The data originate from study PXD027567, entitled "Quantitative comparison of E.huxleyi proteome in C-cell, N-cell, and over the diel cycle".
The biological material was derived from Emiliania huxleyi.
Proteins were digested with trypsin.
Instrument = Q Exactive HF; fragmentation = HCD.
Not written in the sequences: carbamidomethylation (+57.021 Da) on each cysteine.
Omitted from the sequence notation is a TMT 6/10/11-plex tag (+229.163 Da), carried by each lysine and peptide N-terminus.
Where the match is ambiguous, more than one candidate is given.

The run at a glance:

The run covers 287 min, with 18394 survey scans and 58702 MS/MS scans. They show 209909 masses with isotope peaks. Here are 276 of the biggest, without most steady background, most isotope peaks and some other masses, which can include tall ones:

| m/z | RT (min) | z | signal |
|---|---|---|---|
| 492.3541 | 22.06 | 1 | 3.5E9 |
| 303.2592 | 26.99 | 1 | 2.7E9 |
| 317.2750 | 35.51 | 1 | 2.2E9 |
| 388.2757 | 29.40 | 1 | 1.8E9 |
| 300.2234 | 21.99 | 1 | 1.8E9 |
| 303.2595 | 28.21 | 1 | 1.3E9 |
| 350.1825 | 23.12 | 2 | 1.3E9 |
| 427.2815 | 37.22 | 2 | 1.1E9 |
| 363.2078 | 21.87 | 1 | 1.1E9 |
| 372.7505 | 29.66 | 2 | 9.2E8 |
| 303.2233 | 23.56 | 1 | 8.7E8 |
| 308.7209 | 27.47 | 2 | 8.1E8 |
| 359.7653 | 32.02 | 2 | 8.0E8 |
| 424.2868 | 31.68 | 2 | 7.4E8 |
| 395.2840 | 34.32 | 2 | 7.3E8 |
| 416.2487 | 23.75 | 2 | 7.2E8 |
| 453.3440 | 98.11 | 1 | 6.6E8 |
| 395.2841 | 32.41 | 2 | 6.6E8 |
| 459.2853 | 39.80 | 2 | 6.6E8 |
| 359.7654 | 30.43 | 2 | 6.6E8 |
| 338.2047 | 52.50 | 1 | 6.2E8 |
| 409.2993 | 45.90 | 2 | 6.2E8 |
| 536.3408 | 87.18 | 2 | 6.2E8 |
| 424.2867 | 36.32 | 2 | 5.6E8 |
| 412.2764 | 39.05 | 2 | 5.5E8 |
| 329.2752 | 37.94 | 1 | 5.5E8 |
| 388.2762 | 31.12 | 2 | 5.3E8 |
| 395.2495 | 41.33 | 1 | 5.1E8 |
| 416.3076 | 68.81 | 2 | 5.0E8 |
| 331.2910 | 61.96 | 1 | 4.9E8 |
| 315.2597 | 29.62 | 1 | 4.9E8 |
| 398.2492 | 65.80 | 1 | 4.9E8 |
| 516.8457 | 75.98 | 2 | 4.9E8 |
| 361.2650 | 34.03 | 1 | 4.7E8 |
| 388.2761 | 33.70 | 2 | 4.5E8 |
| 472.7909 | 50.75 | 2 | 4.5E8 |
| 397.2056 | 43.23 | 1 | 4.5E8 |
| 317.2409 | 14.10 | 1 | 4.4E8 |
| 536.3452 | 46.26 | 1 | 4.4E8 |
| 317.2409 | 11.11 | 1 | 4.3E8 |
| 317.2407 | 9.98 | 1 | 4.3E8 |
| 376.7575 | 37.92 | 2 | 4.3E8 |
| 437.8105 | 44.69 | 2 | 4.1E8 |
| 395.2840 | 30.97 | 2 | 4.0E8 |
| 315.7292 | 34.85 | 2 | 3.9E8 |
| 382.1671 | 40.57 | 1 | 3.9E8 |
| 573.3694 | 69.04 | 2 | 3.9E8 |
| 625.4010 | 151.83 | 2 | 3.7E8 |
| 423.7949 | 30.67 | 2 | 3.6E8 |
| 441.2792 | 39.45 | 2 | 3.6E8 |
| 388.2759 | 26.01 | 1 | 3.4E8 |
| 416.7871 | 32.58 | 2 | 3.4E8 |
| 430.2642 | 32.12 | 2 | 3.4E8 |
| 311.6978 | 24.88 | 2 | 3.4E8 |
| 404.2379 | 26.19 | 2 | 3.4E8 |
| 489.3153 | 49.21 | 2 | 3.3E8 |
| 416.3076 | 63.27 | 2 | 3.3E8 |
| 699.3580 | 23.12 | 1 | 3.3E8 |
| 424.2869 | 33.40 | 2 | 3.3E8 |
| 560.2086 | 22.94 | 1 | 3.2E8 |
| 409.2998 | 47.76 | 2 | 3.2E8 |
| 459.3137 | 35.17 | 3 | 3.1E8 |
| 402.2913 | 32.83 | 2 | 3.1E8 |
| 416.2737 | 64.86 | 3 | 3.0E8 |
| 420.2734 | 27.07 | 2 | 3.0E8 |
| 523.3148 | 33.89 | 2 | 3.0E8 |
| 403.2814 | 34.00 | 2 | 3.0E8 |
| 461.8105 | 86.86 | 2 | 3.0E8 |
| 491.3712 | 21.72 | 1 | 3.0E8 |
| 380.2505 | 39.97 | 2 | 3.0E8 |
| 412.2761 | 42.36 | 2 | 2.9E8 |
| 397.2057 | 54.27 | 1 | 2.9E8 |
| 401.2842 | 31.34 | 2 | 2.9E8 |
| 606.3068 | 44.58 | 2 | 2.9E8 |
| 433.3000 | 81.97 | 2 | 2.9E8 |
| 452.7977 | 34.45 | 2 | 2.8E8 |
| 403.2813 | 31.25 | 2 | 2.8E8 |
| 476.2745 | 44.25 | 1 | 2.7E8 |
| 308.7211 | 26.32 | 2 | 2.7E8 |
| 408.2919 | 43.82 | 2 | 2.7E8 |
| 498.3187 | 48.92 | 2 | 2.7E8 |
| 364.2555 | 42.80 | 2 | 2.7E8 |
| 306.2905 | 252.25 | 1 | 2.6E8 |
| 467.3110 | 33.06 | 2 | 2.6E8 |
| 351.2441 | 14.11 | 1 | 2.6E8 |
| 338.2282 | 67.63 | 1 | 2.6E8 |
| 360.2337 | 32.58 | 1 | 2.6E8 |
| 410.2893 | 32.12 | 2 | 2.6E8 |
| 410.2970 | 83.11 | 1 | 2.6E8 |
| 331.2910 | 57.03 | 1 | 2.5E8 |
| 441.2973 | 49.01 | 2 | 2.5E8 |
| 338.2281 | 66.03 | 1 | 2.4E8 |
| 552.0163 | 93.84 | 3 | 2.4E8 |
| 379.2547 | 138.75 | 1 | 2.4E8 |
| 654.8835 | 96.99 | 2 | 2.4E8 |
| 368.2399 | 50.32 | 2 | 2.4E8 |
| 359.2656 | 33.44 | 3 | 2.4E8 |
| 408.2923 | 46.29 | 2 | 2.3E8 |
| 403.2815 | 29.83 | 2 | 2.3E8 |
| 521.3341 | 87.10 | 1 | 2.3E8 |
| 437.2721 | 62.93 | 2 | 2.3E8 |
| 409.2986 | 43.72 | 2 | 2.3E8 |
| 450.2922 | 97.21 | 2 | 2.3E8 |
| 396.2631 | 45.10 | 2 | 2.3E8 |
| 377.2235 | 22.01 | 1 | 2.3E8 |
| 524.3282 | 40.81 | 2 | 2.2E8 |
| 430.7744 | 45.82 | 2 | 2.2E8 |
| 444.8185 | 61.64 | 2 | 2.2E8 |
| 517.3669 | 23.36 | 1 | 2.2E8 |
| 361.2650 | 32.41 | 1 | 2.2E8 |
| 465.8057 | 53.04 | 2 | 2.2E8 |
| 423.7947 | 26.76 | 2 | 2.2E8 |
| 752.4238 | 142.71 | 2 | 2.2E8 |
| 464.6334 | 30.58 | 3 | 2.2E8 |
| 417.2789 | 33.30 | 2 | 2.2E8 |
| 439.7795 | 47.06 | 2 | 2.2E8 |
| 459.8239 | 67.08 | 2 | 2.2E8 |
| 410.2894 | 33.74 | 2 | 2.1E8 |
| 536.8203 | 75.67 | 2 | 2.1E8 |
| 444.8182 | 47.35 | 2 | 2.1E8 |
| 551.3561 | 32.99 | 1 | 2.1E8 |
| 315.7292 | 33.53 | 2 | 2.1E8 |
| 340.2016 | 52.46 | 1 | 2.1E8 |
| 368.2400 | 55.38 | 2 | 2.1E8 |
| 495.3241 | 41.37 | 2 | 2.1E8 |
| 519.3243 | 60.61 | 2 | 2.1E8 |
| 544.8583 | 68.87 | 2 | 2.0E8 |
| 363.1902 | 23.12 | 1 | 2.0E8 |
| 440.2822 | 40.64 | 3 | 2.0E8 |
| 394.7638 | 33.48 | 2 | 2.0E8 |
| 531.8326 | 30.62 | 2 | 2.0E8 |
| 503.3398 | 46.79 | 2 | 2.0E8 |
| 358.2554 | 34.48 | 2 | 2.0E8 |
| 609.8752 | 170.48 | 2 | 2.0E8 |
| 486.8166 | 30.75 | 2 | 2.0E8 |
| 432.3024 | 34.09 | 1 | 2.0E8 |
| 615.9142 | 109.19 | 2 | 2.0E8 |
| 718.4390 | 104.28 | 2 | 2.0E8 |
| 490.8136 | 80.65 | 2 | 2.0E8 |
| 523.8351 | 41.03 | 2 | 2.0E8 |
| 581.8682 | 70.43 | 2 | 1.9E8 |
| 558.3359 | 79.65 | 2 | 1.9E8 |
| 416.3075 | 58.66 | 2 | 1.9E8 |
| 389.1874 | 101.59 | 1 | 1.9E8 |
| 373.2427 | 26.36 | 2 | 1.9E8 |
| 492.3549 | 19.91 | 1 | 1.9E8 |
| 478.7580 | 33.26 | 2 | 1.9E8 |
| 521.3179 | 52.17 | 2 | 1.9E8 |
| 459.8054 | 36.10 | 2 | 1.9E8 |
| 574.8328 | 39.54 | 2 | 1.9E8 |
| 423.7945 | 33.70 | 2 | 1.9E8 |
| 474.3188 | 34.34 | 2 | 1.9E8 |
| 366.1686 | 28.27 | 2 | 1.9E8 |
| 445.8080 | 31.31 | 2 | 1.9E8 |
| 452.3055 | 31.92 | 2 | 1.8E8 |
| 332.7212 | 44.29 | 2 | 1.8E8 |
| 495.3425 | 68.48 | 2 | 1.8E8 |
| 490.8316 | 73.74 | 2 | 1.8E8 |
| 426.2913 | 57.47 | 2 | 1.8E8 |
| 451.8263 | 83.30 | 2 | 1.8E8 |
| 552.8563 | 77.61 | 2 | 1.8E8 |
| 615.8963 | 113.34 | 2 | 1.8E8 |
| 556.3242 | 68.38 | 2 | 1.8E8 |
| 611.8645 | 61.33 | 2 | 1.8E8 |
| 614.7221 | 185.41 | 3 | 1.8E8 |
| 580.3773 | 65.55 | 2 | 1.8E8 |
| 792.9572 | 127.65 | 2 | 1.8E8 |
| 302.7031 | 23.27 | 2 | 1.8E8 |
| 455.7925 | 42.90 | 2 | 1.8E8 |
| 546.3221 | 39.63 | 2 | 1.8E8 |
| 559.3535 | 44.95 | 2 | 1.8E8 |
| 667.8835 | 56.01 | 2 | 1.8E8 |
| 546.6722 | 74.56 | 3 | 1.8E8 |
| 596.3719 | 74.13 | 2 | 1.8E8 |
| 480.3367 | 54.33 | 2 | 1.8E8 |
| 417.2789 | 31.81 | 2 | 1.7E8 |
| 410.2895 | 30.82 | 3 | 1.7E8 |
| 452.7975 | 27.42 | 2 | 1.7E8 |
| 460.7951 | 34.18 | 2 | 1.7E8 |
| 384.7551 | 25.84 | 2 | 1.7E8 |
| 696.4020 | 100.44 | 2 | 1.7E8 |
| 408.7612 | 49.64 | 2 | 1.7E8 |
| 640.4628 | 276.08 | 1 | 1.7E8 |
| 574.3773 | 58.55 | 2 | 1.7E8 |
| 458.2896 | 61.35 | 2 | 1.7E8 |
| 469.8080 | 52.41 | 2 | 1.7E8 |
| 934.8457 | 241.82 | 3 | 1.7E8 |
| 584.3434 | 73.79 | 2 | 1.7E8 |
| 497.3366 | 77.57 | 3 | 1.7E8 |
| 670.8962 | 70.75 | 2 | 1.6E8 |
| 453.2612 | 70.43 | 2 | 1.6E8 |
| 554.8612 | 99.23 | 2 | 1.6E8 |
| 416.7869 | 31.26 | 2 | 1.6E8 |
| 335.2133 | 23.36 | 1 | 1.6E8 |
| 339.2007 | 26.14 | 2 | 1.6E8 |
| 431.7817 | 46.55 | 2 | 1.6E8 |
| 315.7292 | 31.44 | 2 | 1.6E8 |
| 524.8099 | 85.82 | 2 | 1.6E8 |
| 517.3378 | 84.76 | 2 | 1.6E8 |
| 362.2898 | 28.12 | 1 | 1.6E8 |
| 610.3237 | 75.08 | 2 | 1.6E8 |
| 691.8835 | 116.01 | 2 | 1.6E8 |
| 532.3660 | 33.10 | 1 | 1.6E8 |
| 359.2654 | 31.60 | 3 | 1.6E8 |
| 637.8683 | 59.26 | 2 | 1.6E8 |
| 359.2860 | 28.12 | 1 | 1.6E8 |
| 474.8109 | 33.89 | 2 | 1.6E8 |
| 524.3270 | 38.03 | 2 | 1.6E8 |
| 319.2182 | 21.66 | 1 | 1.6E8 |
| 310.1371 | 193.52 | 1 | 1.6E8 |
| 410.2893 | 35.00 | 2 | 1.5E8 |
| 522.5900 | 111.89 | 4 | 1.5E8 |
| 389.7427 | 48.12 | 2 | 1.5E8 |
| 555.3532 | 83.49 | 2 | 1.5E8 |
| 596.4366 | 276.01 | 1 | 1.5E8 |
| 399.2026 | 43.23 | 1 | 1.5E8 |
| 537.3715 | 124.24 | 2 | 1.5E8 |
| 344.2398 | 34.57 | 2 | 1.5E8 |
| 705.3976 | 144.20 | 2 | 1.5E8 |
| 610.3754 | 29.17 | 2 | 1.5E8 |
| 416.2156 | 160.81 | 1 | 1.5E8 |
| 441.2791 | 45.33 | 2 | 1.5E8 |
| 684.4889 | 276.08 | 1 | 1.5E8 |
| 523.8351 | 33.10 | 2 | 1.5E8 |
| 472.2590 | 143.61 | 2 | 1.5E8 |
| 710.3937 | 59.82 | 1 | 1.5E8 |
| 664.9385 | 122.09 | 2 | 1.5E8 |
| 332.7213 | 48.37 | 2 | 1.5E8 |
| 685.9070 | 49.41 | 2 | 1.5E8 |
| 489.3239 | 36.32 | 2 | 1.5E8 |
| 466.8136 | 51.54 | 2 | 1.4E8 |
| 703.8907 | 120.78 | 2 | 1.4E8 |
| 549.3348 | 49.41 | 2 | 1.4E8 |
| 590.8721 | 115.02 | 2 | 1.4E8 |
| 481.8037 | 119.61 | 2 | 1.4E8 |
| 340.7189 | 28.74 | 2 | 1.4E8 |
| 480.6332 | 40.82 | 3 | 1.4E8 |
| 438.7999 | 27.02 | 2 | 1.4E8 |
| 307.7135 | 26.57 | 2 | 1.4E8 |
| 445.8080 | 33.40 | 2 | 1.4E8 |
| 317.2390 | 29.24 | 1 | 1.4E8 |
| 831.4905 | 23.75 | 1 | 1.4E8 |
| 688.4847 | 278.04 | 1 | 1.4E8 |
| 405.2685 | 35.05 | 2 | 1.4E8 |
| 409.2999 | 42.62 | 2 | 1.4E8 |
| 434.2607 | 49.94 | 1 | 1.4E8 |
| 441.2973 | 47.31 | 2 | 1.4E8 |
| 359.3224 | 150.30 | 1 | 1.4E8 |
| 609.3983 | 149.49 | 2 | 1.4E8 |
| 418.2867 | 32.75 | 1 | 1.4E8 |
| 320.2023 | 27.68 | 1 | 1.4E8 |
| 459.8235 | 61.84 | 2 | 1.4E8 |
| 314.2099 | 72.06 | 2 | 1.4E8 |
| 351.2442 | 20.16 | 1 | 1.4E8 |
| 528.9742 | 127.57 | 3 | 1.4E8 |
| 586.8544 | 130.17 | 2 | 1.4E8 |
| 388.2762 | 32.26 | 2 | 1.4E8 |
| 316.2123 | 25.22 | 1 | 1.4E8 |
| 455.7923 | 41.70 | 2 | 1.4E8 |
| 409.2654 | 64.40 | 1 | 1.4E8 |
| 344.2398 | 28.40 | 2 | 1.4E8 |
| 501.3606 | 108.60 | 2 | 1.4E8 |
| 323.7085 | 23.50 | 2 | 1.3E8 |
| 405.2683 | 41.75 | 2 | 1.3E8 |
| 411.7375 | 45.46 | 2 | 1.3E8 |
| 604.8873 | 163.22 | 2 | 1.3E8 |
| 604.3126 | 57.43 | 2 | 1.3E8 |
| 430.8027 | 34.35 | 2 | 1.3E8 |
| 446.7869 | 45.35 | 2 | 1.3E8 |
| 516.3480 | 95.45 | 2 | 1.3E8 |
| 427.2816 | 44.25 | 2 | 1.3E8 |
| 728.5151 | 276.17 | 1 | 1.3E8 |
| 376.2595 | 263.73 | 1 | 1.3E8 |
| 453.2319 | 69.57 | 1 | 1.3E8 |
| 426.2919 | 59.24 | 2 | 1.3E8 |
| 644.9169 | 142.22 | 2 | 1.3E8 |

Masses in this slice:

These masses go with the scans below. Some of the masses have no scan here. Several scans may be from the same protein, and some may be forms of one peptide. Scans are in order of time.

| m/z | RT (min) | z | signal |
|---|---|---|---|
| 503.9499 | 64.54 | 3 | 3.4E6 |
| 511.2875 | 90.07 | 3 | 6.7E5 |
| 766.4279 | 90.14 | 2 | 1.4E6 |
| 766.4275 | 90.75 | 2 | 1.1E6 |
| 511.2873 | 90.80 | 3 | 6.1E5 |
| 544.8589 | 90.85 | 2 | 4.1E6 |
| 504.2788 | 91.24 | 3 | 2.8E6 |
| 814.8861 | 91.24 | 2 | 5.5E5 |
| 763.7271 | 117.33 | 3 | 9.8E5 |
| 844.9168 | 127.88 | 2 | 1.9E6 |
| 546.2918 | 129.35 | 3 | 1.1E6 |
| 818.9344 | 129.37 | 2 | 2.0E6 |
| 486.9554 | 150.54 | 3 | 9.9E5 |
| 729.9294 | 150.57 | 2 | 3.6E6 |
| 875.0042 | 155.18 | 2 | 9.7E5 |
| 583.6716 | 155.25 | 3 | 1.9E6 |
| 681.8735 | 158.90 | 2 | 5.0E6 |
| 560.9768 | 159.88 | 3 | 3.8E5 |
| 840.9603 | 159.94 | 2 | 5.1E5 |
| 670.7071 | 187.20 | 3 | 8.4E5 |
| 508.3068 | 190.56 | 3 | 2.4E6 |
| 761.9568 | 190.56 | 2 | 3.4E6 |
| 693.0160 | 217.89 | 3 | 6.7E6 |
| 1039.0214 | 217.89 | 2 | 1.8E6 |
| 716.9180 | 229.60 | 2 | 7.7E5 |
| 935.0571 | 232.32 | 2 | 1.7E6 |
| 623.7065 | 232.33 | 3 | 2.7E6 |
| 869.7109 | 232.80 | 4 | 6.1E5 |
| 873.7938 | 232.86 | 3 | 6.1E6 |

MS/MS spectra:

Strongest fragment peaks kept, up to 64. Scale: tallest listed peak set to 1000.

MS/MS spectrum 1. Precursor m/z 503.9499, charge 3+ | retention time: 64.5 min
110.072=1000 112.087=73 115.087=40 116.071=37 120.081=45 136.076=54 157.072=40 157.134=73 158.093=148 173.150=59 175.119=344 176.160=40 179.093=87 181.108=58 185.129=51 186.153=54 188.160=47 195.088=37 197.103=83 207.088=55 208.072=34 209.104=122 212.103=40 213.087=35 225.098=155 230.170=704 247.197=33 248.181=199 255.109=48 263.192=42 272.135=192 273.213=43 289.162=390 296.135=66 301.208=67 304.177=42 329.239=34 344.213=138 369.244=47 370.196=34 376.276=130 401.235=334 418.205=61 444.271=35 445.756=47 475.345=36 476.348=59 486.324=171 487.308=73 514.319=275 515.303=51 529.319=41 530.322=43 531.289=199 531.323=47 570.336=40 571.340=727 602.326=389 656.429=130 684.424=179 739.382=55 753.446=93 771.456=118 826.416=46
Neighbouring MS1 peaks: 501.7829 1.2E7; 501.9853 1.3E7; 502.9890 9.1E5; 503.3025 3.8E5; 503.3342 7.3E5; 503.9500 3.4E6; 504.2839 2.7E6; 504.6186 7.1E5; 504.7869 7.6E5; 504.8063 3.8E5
First choice: NGLGISHALENR (0.99)
Protein: argininosuccinate synthase (ASS1, R1F6E1)
Explained peaks: imm H (110.07); imm R-NH3 (112.09); int. AL-CO (157.13); y1-NH3 (158.09); y1 (175.12); int. HA-CO (181.11); int. AL (185.13); int. SH-CO (197.10); int. SH-H2O (207.09); int. HA (209.10); int. SH (225.10); tag ion (230.17); y2-NH3 (272.14); y2 (289.16); int. SHA (296.14); b1 (344.21); y6++ (370.20); b2 (401.24); y3 (418.21); b7-H2O++ (445.76); a3 (486.32); b3 (514.32); y4 (531.29); b4 (571.34); y5 (602.33); a5 (656.43); b5 (684.42); y6 (739.38); b6-H2O (753.45); b6 (771.46); y7 (826.42)

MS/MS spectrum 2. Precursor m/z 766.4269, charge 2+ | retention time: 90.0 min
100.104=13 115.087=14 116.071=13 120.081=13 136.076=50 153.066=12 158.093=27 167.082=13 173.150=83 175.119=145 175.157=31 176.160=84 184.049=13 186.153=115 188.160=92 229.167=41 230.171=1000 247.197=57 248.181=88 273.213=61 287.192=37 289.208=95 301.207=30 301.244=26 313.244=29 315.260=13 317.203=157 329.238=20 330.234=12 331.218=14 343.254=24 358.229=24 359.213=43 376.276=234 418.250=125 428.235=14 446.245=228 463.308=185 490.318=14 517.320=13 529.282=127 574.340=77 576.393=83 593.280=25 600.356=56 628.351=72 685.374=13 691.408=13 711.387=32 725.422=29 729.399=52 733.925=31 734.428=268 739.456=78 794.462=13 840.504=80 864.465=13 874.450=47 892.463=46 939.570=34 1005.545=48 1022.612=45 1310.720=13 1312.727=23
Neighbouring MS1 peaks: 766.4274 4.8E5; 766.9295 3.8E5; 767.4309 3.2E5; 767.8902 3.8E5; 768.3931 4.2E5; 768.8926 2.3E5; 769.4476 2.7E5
First choice: SEM[Oxidation]VTYLSK (0.99)
Protein: argininosuccinate synthase (ASS1, R1F6E1)
Explained peaks: imm Y (136.08); tag ion (230.17); a1 (289.21); b1 (317.20); y1 (376.28); a2 (418.25); b2-H2O (428.24); b2 (446.25); y2 (463.31); b3-CH4SO (529.28); y3 (576.39); b3 (593.28); b4-CH4SO (628.35); b5-CH4SO (729.40); parent-CH4SO++ (734.43); y4 (739.46); y5 (840.50); b6-CH4SO (892.46); y6 (939.57); b7-CH4SO (1005.55); y7-CH4SO (1022.61)

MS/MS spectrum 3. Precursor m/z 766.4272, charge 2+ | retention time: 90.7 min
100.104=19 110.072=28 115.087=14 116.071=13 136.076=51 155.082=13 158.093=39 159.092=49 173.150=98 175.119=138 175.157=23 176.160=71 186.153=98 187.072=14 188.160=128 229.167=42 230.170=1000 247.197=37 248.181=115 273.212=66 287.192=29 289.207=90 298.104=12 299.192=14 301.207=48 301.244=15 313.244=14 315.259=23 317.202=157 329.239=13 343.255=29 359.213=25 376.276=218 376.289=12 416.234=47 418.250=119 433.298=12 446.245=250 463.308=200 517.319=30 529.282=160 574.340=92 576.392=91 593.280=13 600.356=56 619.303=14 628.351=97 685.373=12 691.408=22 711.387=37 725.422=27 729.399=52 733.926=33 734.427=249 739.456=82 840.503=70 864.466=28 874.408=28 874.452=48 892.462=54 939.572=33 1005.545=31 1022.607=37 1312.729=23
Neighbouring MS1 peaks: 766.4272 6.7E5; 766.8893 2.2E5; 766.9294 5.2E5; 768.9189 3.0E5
Same precursor as scan 2. Shared peaks include scan 2's b2, b3, y1, y2, y3, y4, y5 and y6.
First choice: SEM[Oxidation]VTYLSK (0.99)
Protein: argininosuccinate synthase (ASS1, R1F6E1)
Explained peaks: imm Y (136.08); tag ion (230.17); a1 (289.21); b1 (317.20); y1 (376.28); a2 (418.25); b2 (446.25); y2 (463.31); b3-CH4SO (529.28); y3 (576.39); b3 (593.28); b4-CH4SO (628.35); b5-CH4SO (729.40); parent-CH4SO++ (734.43); y4 (739.46); y5 (840.50); b6-CH4SO (892.46); y6 (939.57); b7-CH4SO (1005.55); y7-CH4SO (1022.61)

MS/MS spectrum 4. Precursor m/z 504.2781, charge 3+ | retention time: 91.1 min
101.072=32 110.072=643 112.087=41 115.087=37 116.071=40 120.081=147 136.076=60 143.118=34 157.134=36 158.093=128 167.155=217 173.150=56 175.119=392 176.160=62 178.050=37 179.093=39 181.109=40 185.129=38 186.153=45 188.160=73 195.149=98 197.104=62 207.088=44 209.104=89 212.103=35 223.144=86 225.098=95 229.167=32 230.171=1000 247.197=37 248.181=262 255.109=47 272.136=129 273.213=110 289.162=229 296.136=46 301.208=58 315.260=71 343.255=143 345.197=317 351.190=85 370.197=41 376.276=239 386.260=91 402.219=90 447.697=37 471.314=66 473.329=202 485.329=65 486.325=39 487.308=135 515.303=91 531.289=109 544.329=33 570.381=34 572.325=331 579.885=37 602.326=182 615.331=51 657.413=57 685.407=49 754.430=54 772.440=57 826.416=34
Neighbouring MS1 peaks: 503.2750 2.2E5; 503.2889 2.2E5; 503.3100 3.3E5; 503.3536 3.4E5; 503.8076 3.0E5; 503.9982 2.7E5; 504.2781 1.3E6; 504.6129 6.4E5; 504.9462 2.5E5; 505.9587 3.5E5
Compared with scan 1, this peptide measures about 0.98 Da heavier. Recurring here: scan 1's y1, y2, y4, y5, y6++ and y7. Shifted by that mass: scan 1's b1 to 345.20, b2 to 402.22, b3 to 515.30, b4 to 572.33, b5 to 685.41.
First choice: N[Deamidated]GLGISHALENR (0.99)
Protein: argininosuccinate synthase (ASS1, R1F6E1)
Explained peaks: imm H (110.07); imm R-NH3 (112.09); int. AL-CO (157.13); y1-NH3 (158.09); y1 (175.12); int. HA-CO (181.11); int. AL (185.13); int. SH-CO (197.10); int. SH-H2O (207.09); int. HA (209.10); int. SH (225.10); tag ion (230.17); y2-NH3 (272.14); y2 (289.16); int. SHA (296.14); b1 (345.20); y6++ (370.20); b2 (402.22); a3 (487.31); b3 (515.30); y4 (531.29); a4 (544.33); b4 (572.33); y5 (602.33); a5 (657.41); b5 (685.41); b6-H2O (754.43); b6 (772.44); y7 (826.42)

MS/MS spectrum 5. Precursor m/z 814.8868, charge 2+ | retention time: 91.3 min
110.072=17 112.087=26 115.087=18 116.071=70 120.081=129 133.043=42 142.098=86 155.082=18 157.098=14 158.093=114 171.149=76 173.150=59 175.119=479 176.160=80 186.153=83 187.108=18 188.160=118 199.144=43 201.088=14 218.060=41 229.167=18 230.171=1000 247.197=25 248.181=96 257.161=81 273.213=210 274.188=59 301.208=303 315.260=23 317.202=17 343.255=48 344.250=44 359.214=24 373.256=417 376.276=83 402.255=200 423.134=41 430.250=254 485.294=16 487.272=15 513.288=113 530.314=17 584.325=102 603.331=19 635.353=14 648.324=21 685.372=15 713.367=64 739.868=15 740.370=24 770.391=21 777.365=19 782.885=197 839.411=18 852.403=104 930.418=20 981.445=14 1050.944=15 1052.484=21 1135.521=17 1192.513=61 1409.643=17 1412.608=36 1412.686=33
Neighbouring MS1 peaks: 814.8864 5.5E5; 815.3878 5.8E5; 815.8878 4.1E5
First choice: AEM[Oxidation]AEGCFDVVR (0.99)
Protein: argininosuccinate synthase (ASS1, R1F6E1)
Explained peaks: imm R-NH3 (112.09); imm F (120.08); imm C(cam) (133.04); y1-NH3 (158.09); int. VV-CO (171.15); y1 (175.12); int. VV (199.14); int. AE (201.09); int. GC (218.06); tag ion (230.17); y2-NH3 (257.16); a1 (273.21); y2 (274.19); b1 (301.21); y3 (373.26); a2 (402.26); int. CFD (423.13); b2 (430.25); b3-CH4SO (513.29); b4-CH4SO (584.33); y5 (635.35); b4 (648.32); b5-CH4SO (713.37); b6-CH4SO (770.39); b5 (777.37); parent-CH4SO++ (782.89); y7 (852.40); b7-CH4SO (930.42); y8 (981.45); y9 (1052.48); y10-CH4SO (1135.52); b9-CH4SO (1192.51)

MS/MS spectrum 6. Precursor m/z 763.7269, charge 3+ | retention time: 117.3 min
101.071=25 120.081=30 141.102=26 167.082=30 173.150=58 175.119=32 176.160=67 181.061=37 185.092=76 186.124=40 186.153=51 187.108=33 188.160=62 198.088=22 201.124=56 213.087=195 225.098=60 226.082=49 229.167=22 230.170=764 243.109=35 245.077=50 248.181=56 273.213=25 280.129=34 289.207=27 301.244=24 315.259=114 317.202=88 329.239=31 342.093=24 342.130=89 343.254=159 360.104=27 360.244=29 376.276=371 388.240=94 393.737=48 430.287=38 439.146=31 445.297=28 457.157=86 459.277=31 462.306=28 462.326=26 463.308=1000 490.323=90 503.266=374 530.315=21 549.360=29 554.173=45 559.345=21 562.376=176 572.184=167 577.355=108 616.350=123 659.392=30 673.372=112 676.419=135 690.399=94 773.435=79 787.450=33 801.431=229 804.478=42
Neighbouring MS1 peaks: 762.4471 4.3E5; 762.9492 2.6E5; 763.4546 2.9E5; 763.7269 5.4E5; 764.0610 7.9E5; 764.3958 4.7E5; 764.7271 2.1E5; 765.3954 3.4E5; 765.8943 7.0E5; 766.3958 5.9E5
First choice: SADLGQPDEDDIQNVSK (0.99)
Protein: argininosuccinate synthase (ASS1, R1F6E1)
Explained peaks: imm Q (101.07); int. PD-CO (185.09); int. VS (187.11); int. PD (213.09); tag ion (230.17); int. QN (243.11); int. DE (245.08); a1 (289.21); b1 (317.20); int. DED-H2O (342.09); int. PDE (342.13); int. DED (360.10); a2 (360.24); y1 (376.28); b2 (388.24); y5-H2O++ (393.74); y2-H2O (445.30); int. PDED (457.16); y2 (463.31); b3 (503.27); y3 (562.38); int. PDEDD (572.18); b4 (616.35); y4-NH3 (659.39); b5 (673.37); y4 (676.42); a6 (773.44); y5-NH3 (787.45); b6 (801.43); y5 (804.48)

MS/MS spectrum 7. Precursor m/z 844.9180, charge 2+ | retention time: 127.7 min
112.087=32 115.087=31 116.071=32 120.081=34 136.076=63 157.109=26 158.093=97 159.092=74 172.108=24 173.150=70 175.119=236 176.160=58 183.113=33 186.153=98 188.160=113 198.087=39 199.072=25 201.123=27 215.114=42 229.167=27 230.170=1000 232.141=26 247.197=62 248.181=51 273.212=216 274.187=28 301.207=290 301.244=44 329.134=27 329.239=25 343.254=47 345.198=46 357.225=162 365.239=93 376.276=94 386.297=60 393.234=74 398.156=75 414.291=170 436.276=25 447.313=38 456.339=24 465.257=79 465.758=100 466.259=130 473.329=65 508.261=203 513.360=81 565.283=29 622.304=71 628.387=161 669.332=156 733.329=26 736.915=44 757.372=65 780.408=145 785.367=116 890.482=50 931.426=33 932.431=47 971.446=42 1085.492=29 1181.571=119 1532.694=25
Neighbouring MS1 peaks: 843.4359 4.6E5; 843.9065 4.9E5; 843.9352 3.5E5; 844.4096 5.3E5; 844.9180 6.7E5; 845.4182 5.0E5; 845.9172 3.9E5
First choice: YDGGYWNTTGIGR (0.99)
Protein: argininosuccinate synthase (ASS1, R1F6E1)
Explained peaks: imm R-NH3 (112.09); imm Y (136.08); y1-H2O (157.11); y1-NH3 (158.09); imm W (159.09); y1 (175.12); y2-NH3 (215.11); tag ion (230.17); y2 (232.14); a1 (365.24); b1 (393.23); b2 (508.26); b3 (565.28); b4 (622.30); a5 (757.37); b5 (785.37); b6 (971.45); b7 (1085.49); y11 (1181.57)

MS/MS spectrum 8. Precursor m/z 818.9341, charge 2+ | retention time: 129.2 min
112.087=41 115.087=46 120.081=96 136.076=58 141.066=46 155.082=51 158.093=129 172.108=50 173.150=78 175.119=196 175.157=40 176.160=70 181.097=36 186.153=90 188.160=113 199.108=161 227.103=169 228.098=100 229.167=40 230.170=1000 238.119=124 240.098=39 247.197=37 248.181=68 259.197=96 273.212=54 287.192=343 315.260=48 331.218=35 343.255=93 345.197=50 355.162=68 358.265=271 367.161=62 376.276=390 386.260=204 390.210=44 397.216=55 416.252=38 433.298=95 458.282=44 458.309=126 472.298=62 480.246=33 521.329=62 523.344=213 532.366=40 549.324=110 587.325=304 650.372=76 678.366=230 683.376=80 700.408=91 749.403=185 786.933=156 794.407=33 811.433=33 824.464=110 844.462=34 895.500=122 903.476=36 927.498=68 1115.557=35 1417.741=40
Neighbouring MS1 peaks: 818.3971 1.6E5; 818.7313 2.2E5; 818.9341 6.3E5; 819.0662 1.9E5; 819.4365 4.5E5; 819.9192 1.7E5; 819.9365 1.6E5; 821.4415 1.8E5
First choice: GVYEAPGM[Oxidation]ELLGR (0.99)
Protein: argininosuccinate synthase (ASS1, R1F6E1)
Explained peaks: imm R-NH3 (112.09); imm Y (136.08); y1-NH3 (158.09); y1 (175.12); tag ion (230.17); a1 (259.20); b1 (287.19); int. EAPG (355.16); a2 (358.27); b2 (386.26); y4 (458.31); a3 (521.33); b3 (549.32); a4 (650.37); b4 (678.37); b5 (749.40); parent-CH4SO++ (786.93); y8-CH4SO (824.46); y9-CH4SO (895.50); b7 (903.48); b9-CH4SO (1115.56)

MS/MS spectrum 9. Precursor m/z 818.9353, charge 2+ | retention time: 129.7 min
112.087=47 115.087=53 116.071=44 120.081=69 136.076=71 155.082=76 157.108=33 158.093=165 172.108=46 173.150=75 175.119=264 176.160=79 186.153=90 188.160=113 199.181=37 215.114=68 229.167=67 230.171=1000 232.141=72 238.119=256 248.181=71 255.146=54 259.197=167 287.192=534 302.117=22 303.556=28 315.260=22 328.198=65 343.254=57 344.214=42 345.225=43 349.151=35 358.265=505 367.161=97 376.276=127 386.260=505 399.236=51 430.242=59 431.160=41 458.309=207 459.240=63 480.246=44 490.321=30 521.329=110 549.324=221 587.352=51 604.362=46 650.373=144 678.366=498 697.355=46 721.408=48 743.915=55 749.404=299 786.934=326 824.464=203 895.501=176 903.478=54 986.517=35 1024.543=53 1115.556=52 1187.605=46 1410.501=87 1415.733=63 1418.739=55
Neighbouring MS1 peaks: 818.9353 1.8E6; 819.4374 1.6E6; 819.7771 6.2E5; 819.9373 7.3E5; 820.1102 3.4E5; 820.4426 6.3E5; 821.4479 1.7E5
Same precursor as scan 8. The peaks in common include scan 8's b1, b2, b3, b4, b5, b7, y1 and y4.
First choice: GVYEAPGM[Oxidation]ELLGR (0.99)
Protein: argininosuccinate synthase (ASS1, R1F6E1)
Explained peaks: imm R-NH3 (112.09); imm Y (136.08); int. PG (155.08); y1-H2O (157.11); y1-NH3 (158.09); y1 (175.12); y2-NH3 (215.11); tag ion (230.17); y2 (232.14); a1 (259.20); b1 (287.19); int. PGM[Oxidation] (302.12); y3-NH3 (328.20); y3 (345.23); a2 (358.27); b2 (386.26); int. PGM[Oxidation]E (431.16); y4 (458.31); a3 (521.33); b3 (549.32); y5 (587.35); a4 (650.37); b4 (678.37); a5 (721.41); b5 (749.40); parent-CH4SO++ (786.93); y8-CH4SO (824.46); y9-CH4SO (895.50); b7 (903.48); b8-CH4SO (986.52); y10-CH4SO (1024.54); b9-CH4SO (1115.56); y11-CH4SO (1187.61)

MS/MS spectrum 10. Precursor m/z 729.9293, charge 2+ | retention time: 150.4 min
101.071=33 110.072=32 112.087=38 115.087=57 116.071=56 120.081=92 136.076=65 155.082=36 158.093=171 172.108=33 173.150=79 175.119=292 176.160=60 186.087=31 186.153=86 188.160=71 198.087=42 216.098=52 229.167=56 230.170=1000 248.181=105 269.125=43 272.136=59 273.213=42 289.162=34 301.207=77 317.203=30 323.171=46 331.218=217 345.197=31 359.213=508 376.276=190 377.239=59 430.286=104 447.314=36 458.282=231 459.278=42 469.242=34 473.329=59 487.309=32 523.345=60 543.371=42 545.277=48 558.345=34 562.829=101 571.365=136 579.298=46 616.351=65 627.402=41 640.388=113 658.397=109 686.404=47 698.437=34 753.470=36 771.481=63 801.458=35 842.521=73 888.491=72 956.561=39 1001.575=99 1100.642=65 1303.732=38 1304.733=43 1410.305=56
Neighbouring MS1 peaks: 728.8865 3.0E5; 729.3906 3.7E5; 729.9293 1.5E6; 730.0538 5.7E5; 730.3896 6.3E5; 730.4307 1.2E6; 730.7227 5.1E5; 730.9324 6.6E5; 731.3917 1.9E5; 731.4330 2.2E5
First choice: EVISLANTIGGR (0.99)
Protein: argininosuccinate synthase (ASS1, R1F6E1)
Explained peaks: imm R-NH3 (112.09); y1-NH3 (158.09); y1 (175.12); int. AN (186.09); int. NT-H2O (198.09); int. NT (216.10); tag ion (230.17); y3-NH3 (272.14); y3 (289.16); a1 (331.22); b1 (359.21); a2 (430.29); b2 (458.28); a3 (543.37); b3 (571.37); b4-H2O (640.39); b4 (658.40); b5-H2O (753.47); b5 (771.48); y8 (801.46); b6 (842.52); y9 (888.49); b7 (956.56); y10 (1001.58); y11 (1100.64)

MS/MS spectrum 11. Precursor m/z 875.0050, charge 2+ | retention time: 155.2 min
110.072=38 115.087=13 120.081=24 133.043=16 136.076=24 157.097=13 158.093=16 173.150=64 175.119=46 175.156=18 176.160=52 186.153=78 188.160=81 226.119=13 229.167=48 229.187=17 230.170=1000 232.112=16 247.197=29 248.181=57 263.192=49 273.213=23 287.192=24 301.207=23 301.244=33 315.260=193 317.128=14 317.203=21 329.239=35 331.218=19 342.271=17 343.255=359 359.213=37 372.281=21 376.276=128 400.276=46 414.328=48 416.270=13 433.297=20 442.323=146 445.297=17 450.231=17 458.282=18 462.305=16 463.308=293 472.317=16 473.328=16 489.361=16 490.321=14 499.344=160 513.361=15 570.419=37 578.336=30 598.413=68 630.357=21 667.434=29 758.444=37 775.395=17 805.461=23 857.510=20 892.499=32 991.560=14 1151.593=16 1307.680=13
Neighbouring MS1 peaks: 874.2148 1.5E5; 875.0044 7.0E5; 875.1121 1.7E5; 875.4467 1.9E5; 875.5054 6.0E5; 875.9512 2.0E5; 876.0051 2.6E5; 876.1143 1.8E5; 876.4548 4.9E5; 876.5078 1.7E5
First choice: LVGVCVSGGLDSK (0.99)
Protein: argininosuccinate synthase (ASS1, R1F6E1)
Explained peaks: imm C(cam) (133.04); int. VG (157.10); tag ion (230.17); a1 (315.26); int. GVC (317.13); b1 (343.26); y1 (376.28); a2 (414.33); b2 (442.32); y2-H2O (445.30); y2 (463.31); b3 (499.34); a4 (570.42); y3 (578.34); b4 (598.41); b5 (758.44); y6 (805.46); b6 (857.51); y7 (892.50); y8 (991.56); y9 (1151.59); y11 (1307.68)

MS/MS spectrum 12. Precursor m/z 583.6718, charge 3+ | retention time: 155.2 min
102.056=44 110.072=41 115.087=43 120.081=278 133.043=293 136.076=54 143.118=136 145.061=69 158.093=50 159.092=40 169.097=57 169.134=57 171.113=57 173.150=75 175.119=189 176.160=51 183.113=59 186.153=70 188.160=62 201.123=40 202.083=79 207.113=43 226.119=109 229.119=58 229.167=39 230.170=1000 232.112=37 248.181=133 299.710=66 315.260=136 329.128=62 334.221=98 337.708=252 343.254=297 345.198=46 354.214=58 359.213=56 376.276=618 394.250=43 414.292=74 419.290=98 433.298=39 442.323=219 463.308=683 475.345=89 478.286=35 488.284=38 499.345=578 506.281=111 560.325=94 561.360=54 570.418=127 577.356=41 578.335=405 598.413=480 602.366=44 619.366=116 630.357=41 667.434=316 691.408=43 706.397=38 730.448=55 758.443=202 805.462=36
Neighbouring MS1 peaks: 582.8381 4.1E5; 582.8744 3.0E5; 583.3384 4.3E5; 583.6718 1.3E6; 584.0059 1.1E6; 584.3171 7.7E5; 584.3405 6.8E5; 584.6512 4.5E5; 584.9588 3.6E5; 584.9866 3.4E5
Same neutral mass as scan 11, at another charge and at about the same time. Recurring here: scan 11's b2, b3, b4, b5, y1, y2, y3 and y6.
First choice: LVGVCVSGGLDSK (0.99)
Protein: argininosuccinate synthase (ASS1, R1F6E1)
Explained peaks: imm C(cam) (133.04); int. GL-CO (143.12); int. SG (145.06); int. GL (171.11); int. LD-CO (201.12); int. SGG (202.08); int. LD (229.12); tag ion (230.17); a1 (315.26); b1 (343.25); y1 (376.28); b2 (442.32); y2 (463.31); b3 (499.35); y3-H2O (560.33); a4 (570.42); y3 (578.34); b4 (598.41); a5 (730.45); b5 (758.44); y6 (805.46)

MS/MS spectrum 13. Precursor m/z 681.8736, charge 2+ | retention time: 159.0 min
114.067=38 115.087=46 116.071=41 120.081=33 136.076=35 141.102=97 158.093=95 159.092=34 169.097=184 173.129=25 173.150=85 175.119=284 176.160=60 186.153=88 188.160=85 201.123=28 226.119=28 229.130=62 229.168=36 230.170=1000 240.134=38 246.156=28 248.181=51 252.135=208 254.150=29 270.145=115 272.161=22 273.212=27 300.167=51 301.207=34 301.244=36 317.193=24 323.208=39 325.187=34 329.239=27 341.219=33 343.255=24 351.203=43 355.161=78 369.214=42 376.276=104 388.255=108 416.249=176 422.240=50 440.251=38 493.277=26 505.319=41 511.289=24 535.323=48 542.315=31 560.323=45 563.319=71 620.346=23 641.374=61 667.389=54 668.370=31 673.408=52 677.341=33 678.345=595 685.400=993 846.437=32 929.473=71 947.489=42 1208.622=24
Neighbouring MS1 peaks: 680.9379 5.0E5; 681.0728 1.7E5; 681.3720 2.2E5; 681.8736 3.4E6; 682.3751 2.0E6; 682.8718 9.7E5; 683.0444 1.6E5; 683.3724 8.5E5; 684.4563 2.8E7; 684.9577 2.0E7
First choice: WFDPATVAAR (0.99)
Protein: argininosuccinate synthase (ASS1, R1F6E1)
Explained peaks: imm F (120.08); int. PA-CO (141.10); y1-NH3 (158.09); imm W (159.09); int. PA (169.10); int. TV-CO (173.13); y1 (175.12); int. TV (201.12); y2-NH3 (229.13); tag ion (230.17); y2 (246.16); int. PAT-H2O (252.14); int. ATV-H2O (254.15); int. PAT (270.15); int. ATV (272.16); y3-NH3 (300.17); y3 (317.19); int. PATV (369.21); a1 (388.26); b1 (416.25); int. PATVA (440.25); int. PATVAA (511.29); a2 (535.32); b2 (563.32); y7-H2O (667.39); y7-NH3 (668.37); b3 (678.35); y7 (685.40); b5 (846.44); b6-H2O (929.47); b6 (947.49)

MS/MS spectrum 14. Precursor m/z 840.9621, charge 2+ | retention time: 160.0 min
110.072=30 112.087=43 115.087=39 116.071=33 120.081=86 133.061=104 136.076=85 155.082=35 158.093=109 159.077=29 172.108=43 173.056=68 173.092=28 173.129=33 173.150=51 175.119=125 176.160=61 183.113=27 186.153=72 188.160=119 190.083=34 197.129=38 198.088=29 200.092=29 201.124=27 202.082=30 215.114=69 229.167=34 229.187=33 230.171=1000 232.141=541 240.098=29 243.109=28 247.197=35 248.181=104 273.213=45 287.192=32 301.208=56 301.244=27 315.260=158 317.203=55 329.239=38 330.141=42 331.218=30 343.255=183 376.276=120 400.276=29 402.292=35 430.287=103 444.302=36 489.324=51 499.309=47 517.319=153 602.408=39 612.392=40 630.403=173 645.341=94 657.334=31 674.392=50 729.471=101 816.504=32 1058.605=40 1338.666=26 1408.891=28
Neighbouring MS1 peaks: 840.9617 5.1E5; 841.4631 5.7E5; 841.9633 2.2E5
First choice: LSSLVSNQIYDGR (0.99)
Protein: argininosuccinate synthase (ASS1, R1F6E1)
Explained peaks: imm R-NH3 (112.09); imm Y (136.08); y1-NH3 (158.09); int. DG (173.06); int. SL-CO (173.13); y1 (175.12); int. SL-H2O (183.11); int. SL (201.12); int. SN (202.08); y2-NH3 (215.11); tag ion (230.17); y2 (232.14); int. NQ (243.11); a1 (315.26); y3-NH3 (330.14); b1 (343.26); a2 (402.29); b2 (430.29); a3 (489.32); b3-H2O (499.31); b3 (517.32); a4 (602.41); b4-H2O (612.39); b4 (630.40); b5 (729.47); b6 (816.50); b8 (1058.61); y12 (1338.67)

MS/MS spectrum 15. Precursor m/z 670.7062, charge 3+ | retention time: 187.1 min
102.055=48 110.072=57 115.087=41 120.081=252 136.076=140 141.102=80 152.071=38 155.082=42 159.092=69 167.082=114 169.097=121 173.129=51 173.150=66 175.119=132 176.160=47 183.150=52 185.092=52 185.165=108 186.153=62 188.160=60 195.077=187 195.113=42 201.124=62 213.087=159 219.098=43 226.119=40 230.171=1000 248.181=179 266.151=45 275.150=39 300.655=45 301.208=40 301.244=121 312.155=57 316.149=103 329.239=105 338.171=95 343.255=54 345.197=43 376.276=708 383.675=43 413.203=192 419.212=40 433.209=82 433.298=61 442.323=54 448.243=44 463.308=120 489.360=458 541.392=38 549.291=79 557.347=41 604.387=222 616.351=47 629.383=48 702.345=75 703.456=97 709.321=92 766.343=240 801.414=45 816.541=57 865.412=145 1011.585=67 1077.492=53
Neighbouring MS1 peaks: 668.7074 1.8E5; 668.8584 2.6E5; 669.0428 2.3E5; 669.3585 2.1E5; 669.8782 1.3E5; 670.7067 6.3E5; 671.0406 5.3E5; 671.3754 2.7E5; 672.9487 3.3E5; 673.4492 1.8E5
First choice: M[Oxidation]ATCGVETVIVDLK (0.99)
Protein: argininosuccinate synthase (ASS1, R1F6E1)
Explained peaks: imm E (102.06); tag ion (230.17); y1 (376.28); b2 (448.24); y2 (489.36); b3 (549.29); y3 (604.39); b5-CH4SO (702.35); y4 (703.46); b4 (709.32); b5 (766.34); b6-CH4SO (801.41); y5 (816.54); b6 (865.41); b8-H2O (1077.49)

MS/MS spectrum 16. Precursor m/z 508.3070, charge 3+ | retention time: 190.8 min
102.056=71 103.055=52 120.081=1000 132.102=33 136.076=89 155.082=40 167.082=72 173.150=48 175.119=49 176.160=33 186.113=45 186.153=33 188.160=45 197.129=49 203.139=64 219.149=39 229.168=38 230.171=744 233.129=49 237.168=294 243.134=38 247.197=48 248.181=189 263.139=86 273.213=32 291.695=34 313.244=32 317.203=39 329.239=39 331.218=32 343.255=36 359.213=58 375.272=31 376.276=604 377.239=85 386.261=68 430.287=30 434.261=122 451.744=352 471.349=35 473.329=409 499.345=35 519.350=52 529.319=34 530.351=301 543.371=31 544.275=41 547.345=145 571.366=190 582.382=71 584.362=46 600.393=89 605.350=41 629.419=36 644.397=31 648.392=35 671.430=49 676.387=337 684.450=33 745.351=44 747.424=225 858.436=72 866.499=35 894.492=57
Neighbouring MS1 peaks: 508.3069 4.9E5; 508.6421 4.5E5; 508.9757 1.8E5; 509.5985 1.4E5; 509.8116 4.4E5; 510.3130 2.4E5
First choice: FGIEAFVGPK (0.99)
Protein: argininosuccinate synthase (ASS1, R1F6E1)
Explained peaks: imm E (102.06); imm F (120.08); int. GP (155.08); tag ion (230.17); y2++ (237.17); int. IE (243.13); y1 (376.28); b1 (377.24); b2 (434.26); y2 (473.33); a3 (519.35); y3 (530.35); b3 (547.35); y4 (629.42); a4 (648.39); b4 (676.39); b5 (747.42); a6 (866.50); b6 (894.49)

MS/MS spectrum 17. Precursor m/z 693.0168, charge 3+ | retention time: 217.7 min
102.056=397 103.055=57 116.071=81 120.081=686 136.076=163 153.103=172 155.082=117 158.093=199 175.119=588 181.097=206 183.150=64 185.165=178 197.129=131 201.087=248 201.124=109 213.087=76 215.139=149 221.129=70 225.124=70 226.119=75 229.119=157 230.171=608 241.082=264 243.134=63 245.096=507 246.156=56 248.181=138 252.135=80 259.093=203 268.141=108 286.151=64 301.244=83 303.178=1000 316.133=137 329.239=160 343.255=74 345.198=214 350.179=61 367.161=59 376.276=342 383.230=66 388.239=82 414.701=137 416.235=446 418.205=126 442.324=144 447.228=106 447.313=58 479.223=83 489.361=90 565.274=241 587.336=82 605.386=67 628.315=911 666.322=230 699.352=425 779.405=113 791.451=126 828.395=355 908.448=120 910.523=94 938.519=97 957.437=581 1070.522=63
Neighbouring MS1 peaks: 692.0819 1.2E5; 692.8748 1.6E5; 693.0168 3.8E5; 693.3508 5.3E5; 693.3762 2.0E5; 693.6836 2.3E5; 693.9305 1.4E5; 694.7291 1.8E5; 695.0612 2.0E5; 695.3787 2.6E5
First choice: DAPDAEELVELTFDGAR (0.99)
Protein: argininosuccinate synthase (ASS1, R1F6E1)
Explained peaks: imm E (102.06); imm F (120.08); y1-NH3 (158.09); y1 (175.12); int. LT-H2O (197.13); int. AE (201.09); int. VE-CO (201.12); int. PD (213.09); int. LT (215.14); int. EL-H2O (225.12); int. VE (229.12); tag ion (230.17); int. EE-H2O (241.08); int. EL (243.13); y2 (246.16); int. EE (259.09); y3-NH3 (286.15); y3 (303.18); b1 (345.20); a2 (388.24); b2 (416.24); y4 (418.21); y5 (565.27); b4 (628.32); y6 (666.32); b5 (699.35); y7 (779.41); b6 (828.40); y8 (908.45); b7 (957.44); b8 (1070.52)

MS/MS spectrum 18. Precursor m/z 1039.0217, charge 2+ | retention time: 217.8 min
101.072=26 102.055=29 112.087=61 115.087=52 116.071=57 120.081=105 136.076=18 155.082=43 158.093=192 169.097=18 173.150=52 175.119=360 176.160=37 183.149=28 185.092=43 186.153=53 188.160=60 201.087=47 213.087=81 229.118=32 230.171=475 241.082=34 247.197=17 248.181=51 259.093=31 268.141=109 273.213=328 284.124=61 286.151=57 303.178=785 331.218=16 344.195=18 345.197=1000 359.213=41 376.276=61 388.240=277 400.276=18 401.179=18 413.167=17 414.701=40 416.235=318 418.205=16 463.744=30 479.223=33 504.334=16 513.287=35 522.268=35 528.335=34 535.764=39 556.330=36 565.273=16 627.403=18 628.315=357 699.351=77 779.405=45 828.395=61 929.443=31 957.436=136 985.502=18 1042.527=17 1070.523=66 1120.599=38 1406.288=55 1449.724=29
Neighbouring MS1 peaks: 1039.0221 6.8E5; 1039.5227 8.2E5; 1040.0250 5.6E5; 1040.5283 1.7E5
The same neutral mass as scan 17, at another charge and at about the same time. Shared peaks include scan 17's b6, b7, b8, y1, y3, y4, y5 and y7.
First choice: DAPDAEELVELTFDGAR (0.99)
Protein: argininosuccinate synthase (ASS1, R1F6E1)
Explained peaks: imm E (102.06); imm R-NH3 (112.09); imm F (120.08); y1-NH3 (158.09); int. AP (169.10); y1 (175.12); int. PD-CO (185.09); int. AE (201.09); int. PD (213.09); int. VE (229.12); tag ion (230.17); int. EE-H2O (241.08); int. EE (259.09); int. APD (284.12); y3-NH3 (286.15); y3 (303.18); b1 (345.20); a2 (388.24); y4-NH3 (401.18); int. PDAE (413.17); b2 (416.24); y4 (418.21); b3 (513.29); y5 (565.27); b4 (628.32); b5 (699.35); y7 (779.41); b6 (828.40); a7 (929.44); b7 (957.44); a8 (1042.53); b8 (1070.52); y10 (1120.60); y13 (1449.72)

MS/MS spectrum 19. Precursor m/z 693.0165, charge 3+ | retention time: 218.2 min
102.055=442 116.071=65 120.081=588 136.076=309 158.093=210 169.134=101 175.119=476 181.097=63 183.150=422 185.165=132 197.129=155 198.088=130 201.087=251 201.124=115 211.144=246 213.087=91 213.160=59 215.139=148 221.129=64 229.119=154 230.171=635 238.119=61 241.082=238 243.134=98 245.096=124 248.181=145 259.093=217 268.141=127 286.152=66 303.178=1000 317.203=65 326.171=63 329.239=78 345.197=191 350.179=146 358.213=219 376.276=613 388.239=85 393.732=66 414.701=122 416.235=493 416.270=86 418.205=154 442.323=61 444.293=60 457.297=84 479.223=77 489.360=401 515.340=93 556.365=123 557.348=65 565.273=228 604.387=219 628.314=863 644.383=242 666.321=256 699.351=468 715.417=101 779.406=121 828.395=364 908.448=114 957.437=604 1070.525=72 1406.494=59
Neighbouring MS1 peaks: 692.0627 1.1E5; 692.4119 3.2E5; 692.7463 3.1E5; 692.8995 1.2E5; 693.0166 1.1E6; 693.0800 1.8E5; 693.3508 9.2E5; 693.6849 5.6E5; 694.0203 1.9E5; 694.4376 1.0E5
The same precursor as scan 17. The peaks in common include that scan's b8, y1, y3, y4, y5, y6, y7 and y8.
First choice: DAPDAEELVELTFDGAR (0.99)
Protein: argininosuccinate synthase (ASS1, R1F6E1)
Explained peaks: imm E (102.06); imm F (120.08); y1-NH3 (158.09); y1 (175.12); int. LV-CO (185.17); int. LT-H2O (197.13); int. AE (201.09); int. VE-CO (201.12); int. PD (213.09); int. LV (213.16); int. LT (215.14); int. VE (229.12); tag ion (230.17); int. EE-H2O (241.08); int. EL (243.13); int. EE (259.09); y3-NH3 (286.15); y3 (303.18); a1 (317.20); b1 (345.20); a2 (388.24); b2 (416.24); y4 (418.21); y5 (565.27); b4 (628.31); y6 (666.32); b5 (699.35); y7 (779.41); b6 (828.40); y8 (908.45); b7 (957.44); b8 (1070.53)
Probably co-isolated: SVVEAAGSAPLFLDLK/3 at m/z 692.41, with y1 (376.28); b2 (416.27); y2 (489.36); b3 (515.34); y3 (604.39); b4 (644.38); b5 (715.42)

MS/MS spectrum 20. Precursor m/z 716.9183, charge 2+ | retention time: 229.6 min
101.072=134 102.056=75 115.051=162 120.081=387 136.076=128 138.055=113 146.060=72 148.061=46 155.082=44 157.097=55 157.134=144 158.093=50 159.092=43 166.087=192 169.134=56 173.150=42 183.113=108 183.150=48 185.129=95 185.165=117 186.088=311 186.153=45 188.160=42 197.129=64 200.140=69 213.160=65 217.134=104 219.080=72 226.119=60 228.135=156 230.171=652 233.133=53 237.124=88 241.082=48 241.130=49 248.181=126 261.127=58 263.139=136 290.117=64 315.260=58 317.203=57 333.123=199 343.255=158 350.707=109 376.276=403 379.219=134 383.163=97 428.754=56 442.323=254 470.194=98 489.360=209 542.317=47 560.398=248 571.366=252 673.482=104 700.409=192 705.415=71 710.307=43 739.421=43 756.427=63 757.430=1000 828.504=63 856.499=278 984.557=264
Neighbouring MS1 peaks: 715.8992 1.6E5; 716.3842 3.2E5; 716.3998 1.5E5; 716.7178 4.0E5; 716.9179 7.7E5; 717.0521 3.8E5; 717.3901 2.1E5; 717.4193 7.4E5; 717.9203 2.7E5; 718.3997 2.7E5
First choice: LVEEGVQVLAF (0.99)
Protein: argininosuccinate synthase (ASS1, R1F6E1)
Explained peaks: imm Q (101.07); imm E (102.06); imm F (120.08); y1 (166.09); tag ion (230.17); y2 (237.12); a1 (315.26); b1 (343.26); b2 (442.32); b3 (571.37); b4 (700.41); b5-H2O (739.42); b5 (757.43); a6 (828.50); b6 (856.50); b7 (984.56)

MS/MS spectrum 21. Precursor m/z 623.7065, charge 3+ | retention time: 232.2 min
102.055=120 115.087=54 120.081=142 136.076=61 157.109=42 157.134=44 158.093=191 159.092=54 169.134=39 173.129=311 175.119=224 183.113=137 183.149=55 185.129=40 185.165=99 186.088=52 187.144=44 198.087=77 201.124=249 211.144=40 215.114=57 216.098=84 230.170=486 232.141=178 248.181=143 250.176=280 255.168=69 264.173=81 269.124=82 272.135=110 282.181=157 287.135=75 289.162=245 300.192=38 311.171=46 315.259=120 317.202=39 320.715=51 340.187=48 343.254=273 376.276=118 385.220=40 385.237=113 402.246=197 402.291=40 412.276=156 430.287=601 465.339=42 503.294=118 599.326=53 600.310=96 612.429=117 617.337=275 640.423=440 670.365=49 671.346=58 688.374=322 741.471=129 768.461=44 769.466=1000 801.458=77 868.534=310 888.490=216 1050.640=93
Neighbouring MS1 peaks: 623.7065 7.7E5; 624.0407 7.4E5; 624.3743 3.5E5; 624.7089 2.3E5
Compared with scan 10, this peptide measures about 410.25 Da heavier. Shared peaks include scan 10's y1, y3, y8 and y9. Shifted by that mass: scan 10's b1 to 769.47 (b5 here), b2 to 868.53 (b6 here).
First choice: LSPLEVISLANTIGGR (0.99)
Protein: argininosuccinate synthase (ASS1, R1F6E1)
Explained peaks: imm E (102.06); y1-H2O (157.11); int. LA-CO (157.13); y1-NH3 (158.09); int. IS-CO (173.13); y1 (175.12); int. IS-H2O (183.11); int. PL-CO (183.15); int. LA (185.13); int. AN (186.09); int. NT-H2O (198.09); int. IS (201.12); int. PL (211.14); y2-NH3 (215.11); int. NT (216.10); tag ion (230.17); y2 (232.14); int. ANT-H2O (269.12); y3-NH3 (272.14); int. VIS-H2O (282.18); int. ANT (287.14); y3 (289.16); int. VIS (300.19); a1 (315.26); int. PLE (340.19); b1 (343.25); y4-NH3 (385.22); y4 (402.25); a2 (402.29); b2-H2O (412.28); b2 (430.29); y5 (503.29); y6-H2O (599.33); y6-NH3 (600.31); a4 (612.43); y6 (617.34); b4 (640.42); y7-H2O (670.37); y7-NH3 (671.35); y7 (688.37); a5 (741.47); b5 (769.47); y8 (801.46); b6 (868.53); y9 (888.49); b8-H2O (1050.64)

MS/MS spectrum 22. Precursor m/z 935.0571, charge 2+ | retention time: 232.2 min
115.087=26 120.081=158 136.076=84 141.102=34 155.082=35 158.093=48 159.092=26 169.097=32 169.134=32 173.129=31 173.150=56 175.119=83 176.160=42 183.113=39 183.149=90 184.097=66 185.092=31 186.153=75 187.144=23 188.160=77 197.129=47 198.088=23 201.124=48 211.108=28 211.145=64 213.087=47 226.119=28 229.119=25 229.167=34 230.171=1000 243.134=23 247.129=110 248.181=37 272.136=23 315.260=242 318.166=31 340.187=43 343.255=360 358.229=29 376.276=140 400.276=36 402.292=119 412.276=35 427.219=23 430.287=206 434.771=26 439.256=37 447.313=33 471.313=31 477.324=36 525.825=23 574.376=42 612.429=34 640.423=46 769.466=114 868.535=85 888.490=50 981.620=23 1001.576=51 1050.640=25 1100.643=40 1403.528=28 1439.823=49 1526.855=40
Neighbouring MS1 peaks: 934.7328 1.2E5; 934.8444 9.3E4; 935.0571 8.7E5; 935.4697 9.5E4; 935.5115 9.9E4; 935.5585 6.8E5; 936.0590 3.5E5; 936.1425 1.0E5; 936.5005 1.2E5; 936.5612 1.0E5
Same neutral mass as scan 21, in a different charge state and at about the same time. Shared peaks include that scan's b1, b2, b4, b5, b6, y1 and y9.
First choice: LSPLEVISLANTIGGR (0.90)
Protein: argininosuccinate synthase (ASS1, R1F6E1)
Explained peaks: y1-NH3 (158.09); y1 (175.12); tag ion (230.17); y3-NH3 (272.14); a1 (315.26); int. PLE (340.19); b1 (343.26); a2 (402.29); b2-H2O (412.28); int. SPLE (427.22); b2 (430.29); int. PLEV (439.26); a4 (612.43); b4 (640.42); b5 (769.47); b6 (868.54); y9 (888.49); b7 (981.62); y10 (1001.58); b8-H2O (1050.64); y11 (1100.64); y14 (1439.82); y15 (1526.86)

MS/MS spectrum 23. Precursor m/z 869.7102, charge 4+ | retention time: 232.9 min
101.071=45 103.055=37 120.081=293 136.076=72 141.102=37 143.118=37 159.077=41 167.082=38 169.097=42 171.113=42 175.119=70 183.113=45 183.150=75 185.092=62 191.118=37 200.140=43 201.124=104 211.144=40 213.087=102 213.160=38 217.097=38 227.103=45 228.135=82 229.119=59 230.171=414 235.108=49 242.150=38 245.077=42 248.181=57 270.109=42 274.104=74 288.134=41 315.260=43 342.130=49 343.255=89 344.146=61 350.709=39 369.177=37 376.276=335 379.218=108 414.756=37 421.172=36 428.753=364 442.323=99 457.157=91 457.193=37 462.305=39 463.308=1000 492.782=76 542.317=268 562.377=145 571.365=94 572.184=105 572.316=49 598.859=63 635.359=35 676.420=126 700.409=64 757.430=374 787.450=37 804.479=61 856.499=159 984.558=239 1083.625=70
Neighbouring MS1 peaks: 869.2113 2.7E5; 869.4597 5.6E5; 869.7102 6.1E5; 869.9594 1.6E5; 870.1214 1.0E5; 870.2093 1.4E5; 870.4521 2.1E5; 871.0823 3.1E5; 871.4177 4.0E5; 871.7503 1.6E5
First choice: LVEEGVQVLAFSADLGQPDEDDIQNVSK isolated at M+2 (0.90)
Protein: argininosuccinate synthase (ASS1, R1F6E1)
Explained peaks: imm Q (101.07); imm F (120.08); int. LG-CO (143.12); int. SA (159.08); int. LG (171.11); int. PD-CO (185.09); int. VQ-CO (200.14); int. VE-CO (201.12); int. PD (213.09); int. VL (213.16); int. FS-H2O (217.10); int. VQ (228.14); int. VE (229.12); tag ion (230.17); int. FS (235.11); int. IQ (242.15); int. DE (245.08); int. SAD (274.10); a1 (315.26); int. PDE (342.13); b1 (343.26); int. DDI (344.15); y1 (376.28); int. FSAD (421.17); b2 (442.32); int. PDED (457.16); y2 (463.31); y3 (562.38); b3 (571.37); int. PDEDD (572.18); y4 (676.42); b4 (700.41); b5 (757.43); y5-NH3 (787.45); y5 (804.48); b6 (856.50); b7 (984.56); b8 (1083.63)

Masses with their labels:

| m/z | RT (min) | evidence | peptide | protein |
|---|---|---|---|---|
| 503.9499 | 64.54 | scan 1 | NGLGISHALENR | ASS1 |
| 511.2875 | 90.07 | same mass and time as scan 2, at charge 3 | SEM[Oxidation]VTYLSK | ASS1 |
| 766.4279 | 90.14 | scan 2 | SEM[Oxidation]VTYLSK | ASS1 |
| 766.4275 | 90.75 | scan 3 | SEM[Oxidation]VTYLSK | ASS1 |
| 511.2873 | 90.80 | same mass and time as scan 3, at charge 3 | SEM[Oxidation]VTYLSK | ASS1 |
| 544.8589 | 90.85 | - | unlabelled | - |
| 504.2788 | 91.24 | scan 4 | N[Deamidated]GLGISHALENR | ASS1 |
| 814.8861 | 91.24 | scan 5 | AEM[Oxidation]AEGCFDVVR | ASS1 |
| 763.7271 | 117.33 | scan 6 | SADLGQPDEDDIQNVSK | ASS1 |
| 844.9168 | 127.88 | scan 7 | YDGGYWNTTGIGR | ASS1 |
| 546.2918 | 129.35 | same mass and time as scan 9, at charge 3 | GVYEAPGM[Oxidation]ELLGR | ASS1 |
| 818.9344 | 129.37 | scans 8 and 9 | GVYEAPGM[Oxidation]ELLGR | ASS1 |
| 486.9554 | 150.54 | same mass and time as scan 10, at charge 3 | EVISLANTIGGR | ASS1 |
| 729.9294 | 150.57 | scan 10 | EVISLANTIGGR | ASS1 |
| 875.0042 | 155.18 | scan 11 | LVGVCVSGGLDSK | ASS1 |
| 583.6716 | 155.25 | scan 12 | LVGVCVSGGLDSK | ASS1 |
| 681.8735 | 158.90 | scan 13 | WFDPATVAAR | ASS1 |
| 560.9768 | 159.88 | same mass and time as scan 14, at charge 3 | LSSLVSNQIYDGR | ASS1 |
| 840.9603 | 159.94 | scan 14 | LSSLVSNQIYDGR | ASS1 |
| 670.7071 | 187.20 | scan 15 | M[Oxidation]ATCGVETVIVDLK | ASS1 |
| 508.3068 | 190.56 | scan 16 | FGIEAFVGPK | ASS1 |
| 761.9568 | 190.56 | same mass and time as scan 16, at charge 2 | FGIEAFVGPK | ASS1 |
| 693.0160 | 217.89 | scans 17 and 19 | DAPDAEELVELTFDGAR | ASS1 |
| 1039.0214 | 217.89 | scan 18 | DAPDAEELVELTFDGAR | ASS1 |
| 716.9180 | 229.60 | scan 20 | LVEEGVQVLAF | ASS1 |
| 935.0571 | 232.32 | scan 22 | LSPLEVISLANTIGGR | ASS1 |
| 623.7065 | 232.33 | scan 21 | LSPLEVISLANTIGGR | ASS1 |
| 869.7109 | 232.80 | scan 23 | LVEEGVQVLAFSADLGQPDEDDIQNVSK isolated at M+2 | ASS1 |
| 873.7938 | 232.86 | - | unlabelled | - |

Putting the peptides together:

- Scans 1, 2, 3, 4, 5, 6, 7, 8, 9, 10, 11, 12, 13, 14, 15, 16, 17, 18, 19, 20, 21, 22 and 23: 16 peptides of argininosuccinate synthase (ASS1, R1F6E1). These scans cover residues 12-24, 30-57, 59-84, 89-101, 164-182, 221-237, 246-273, 281-293 and 314-336 of its 412 residues.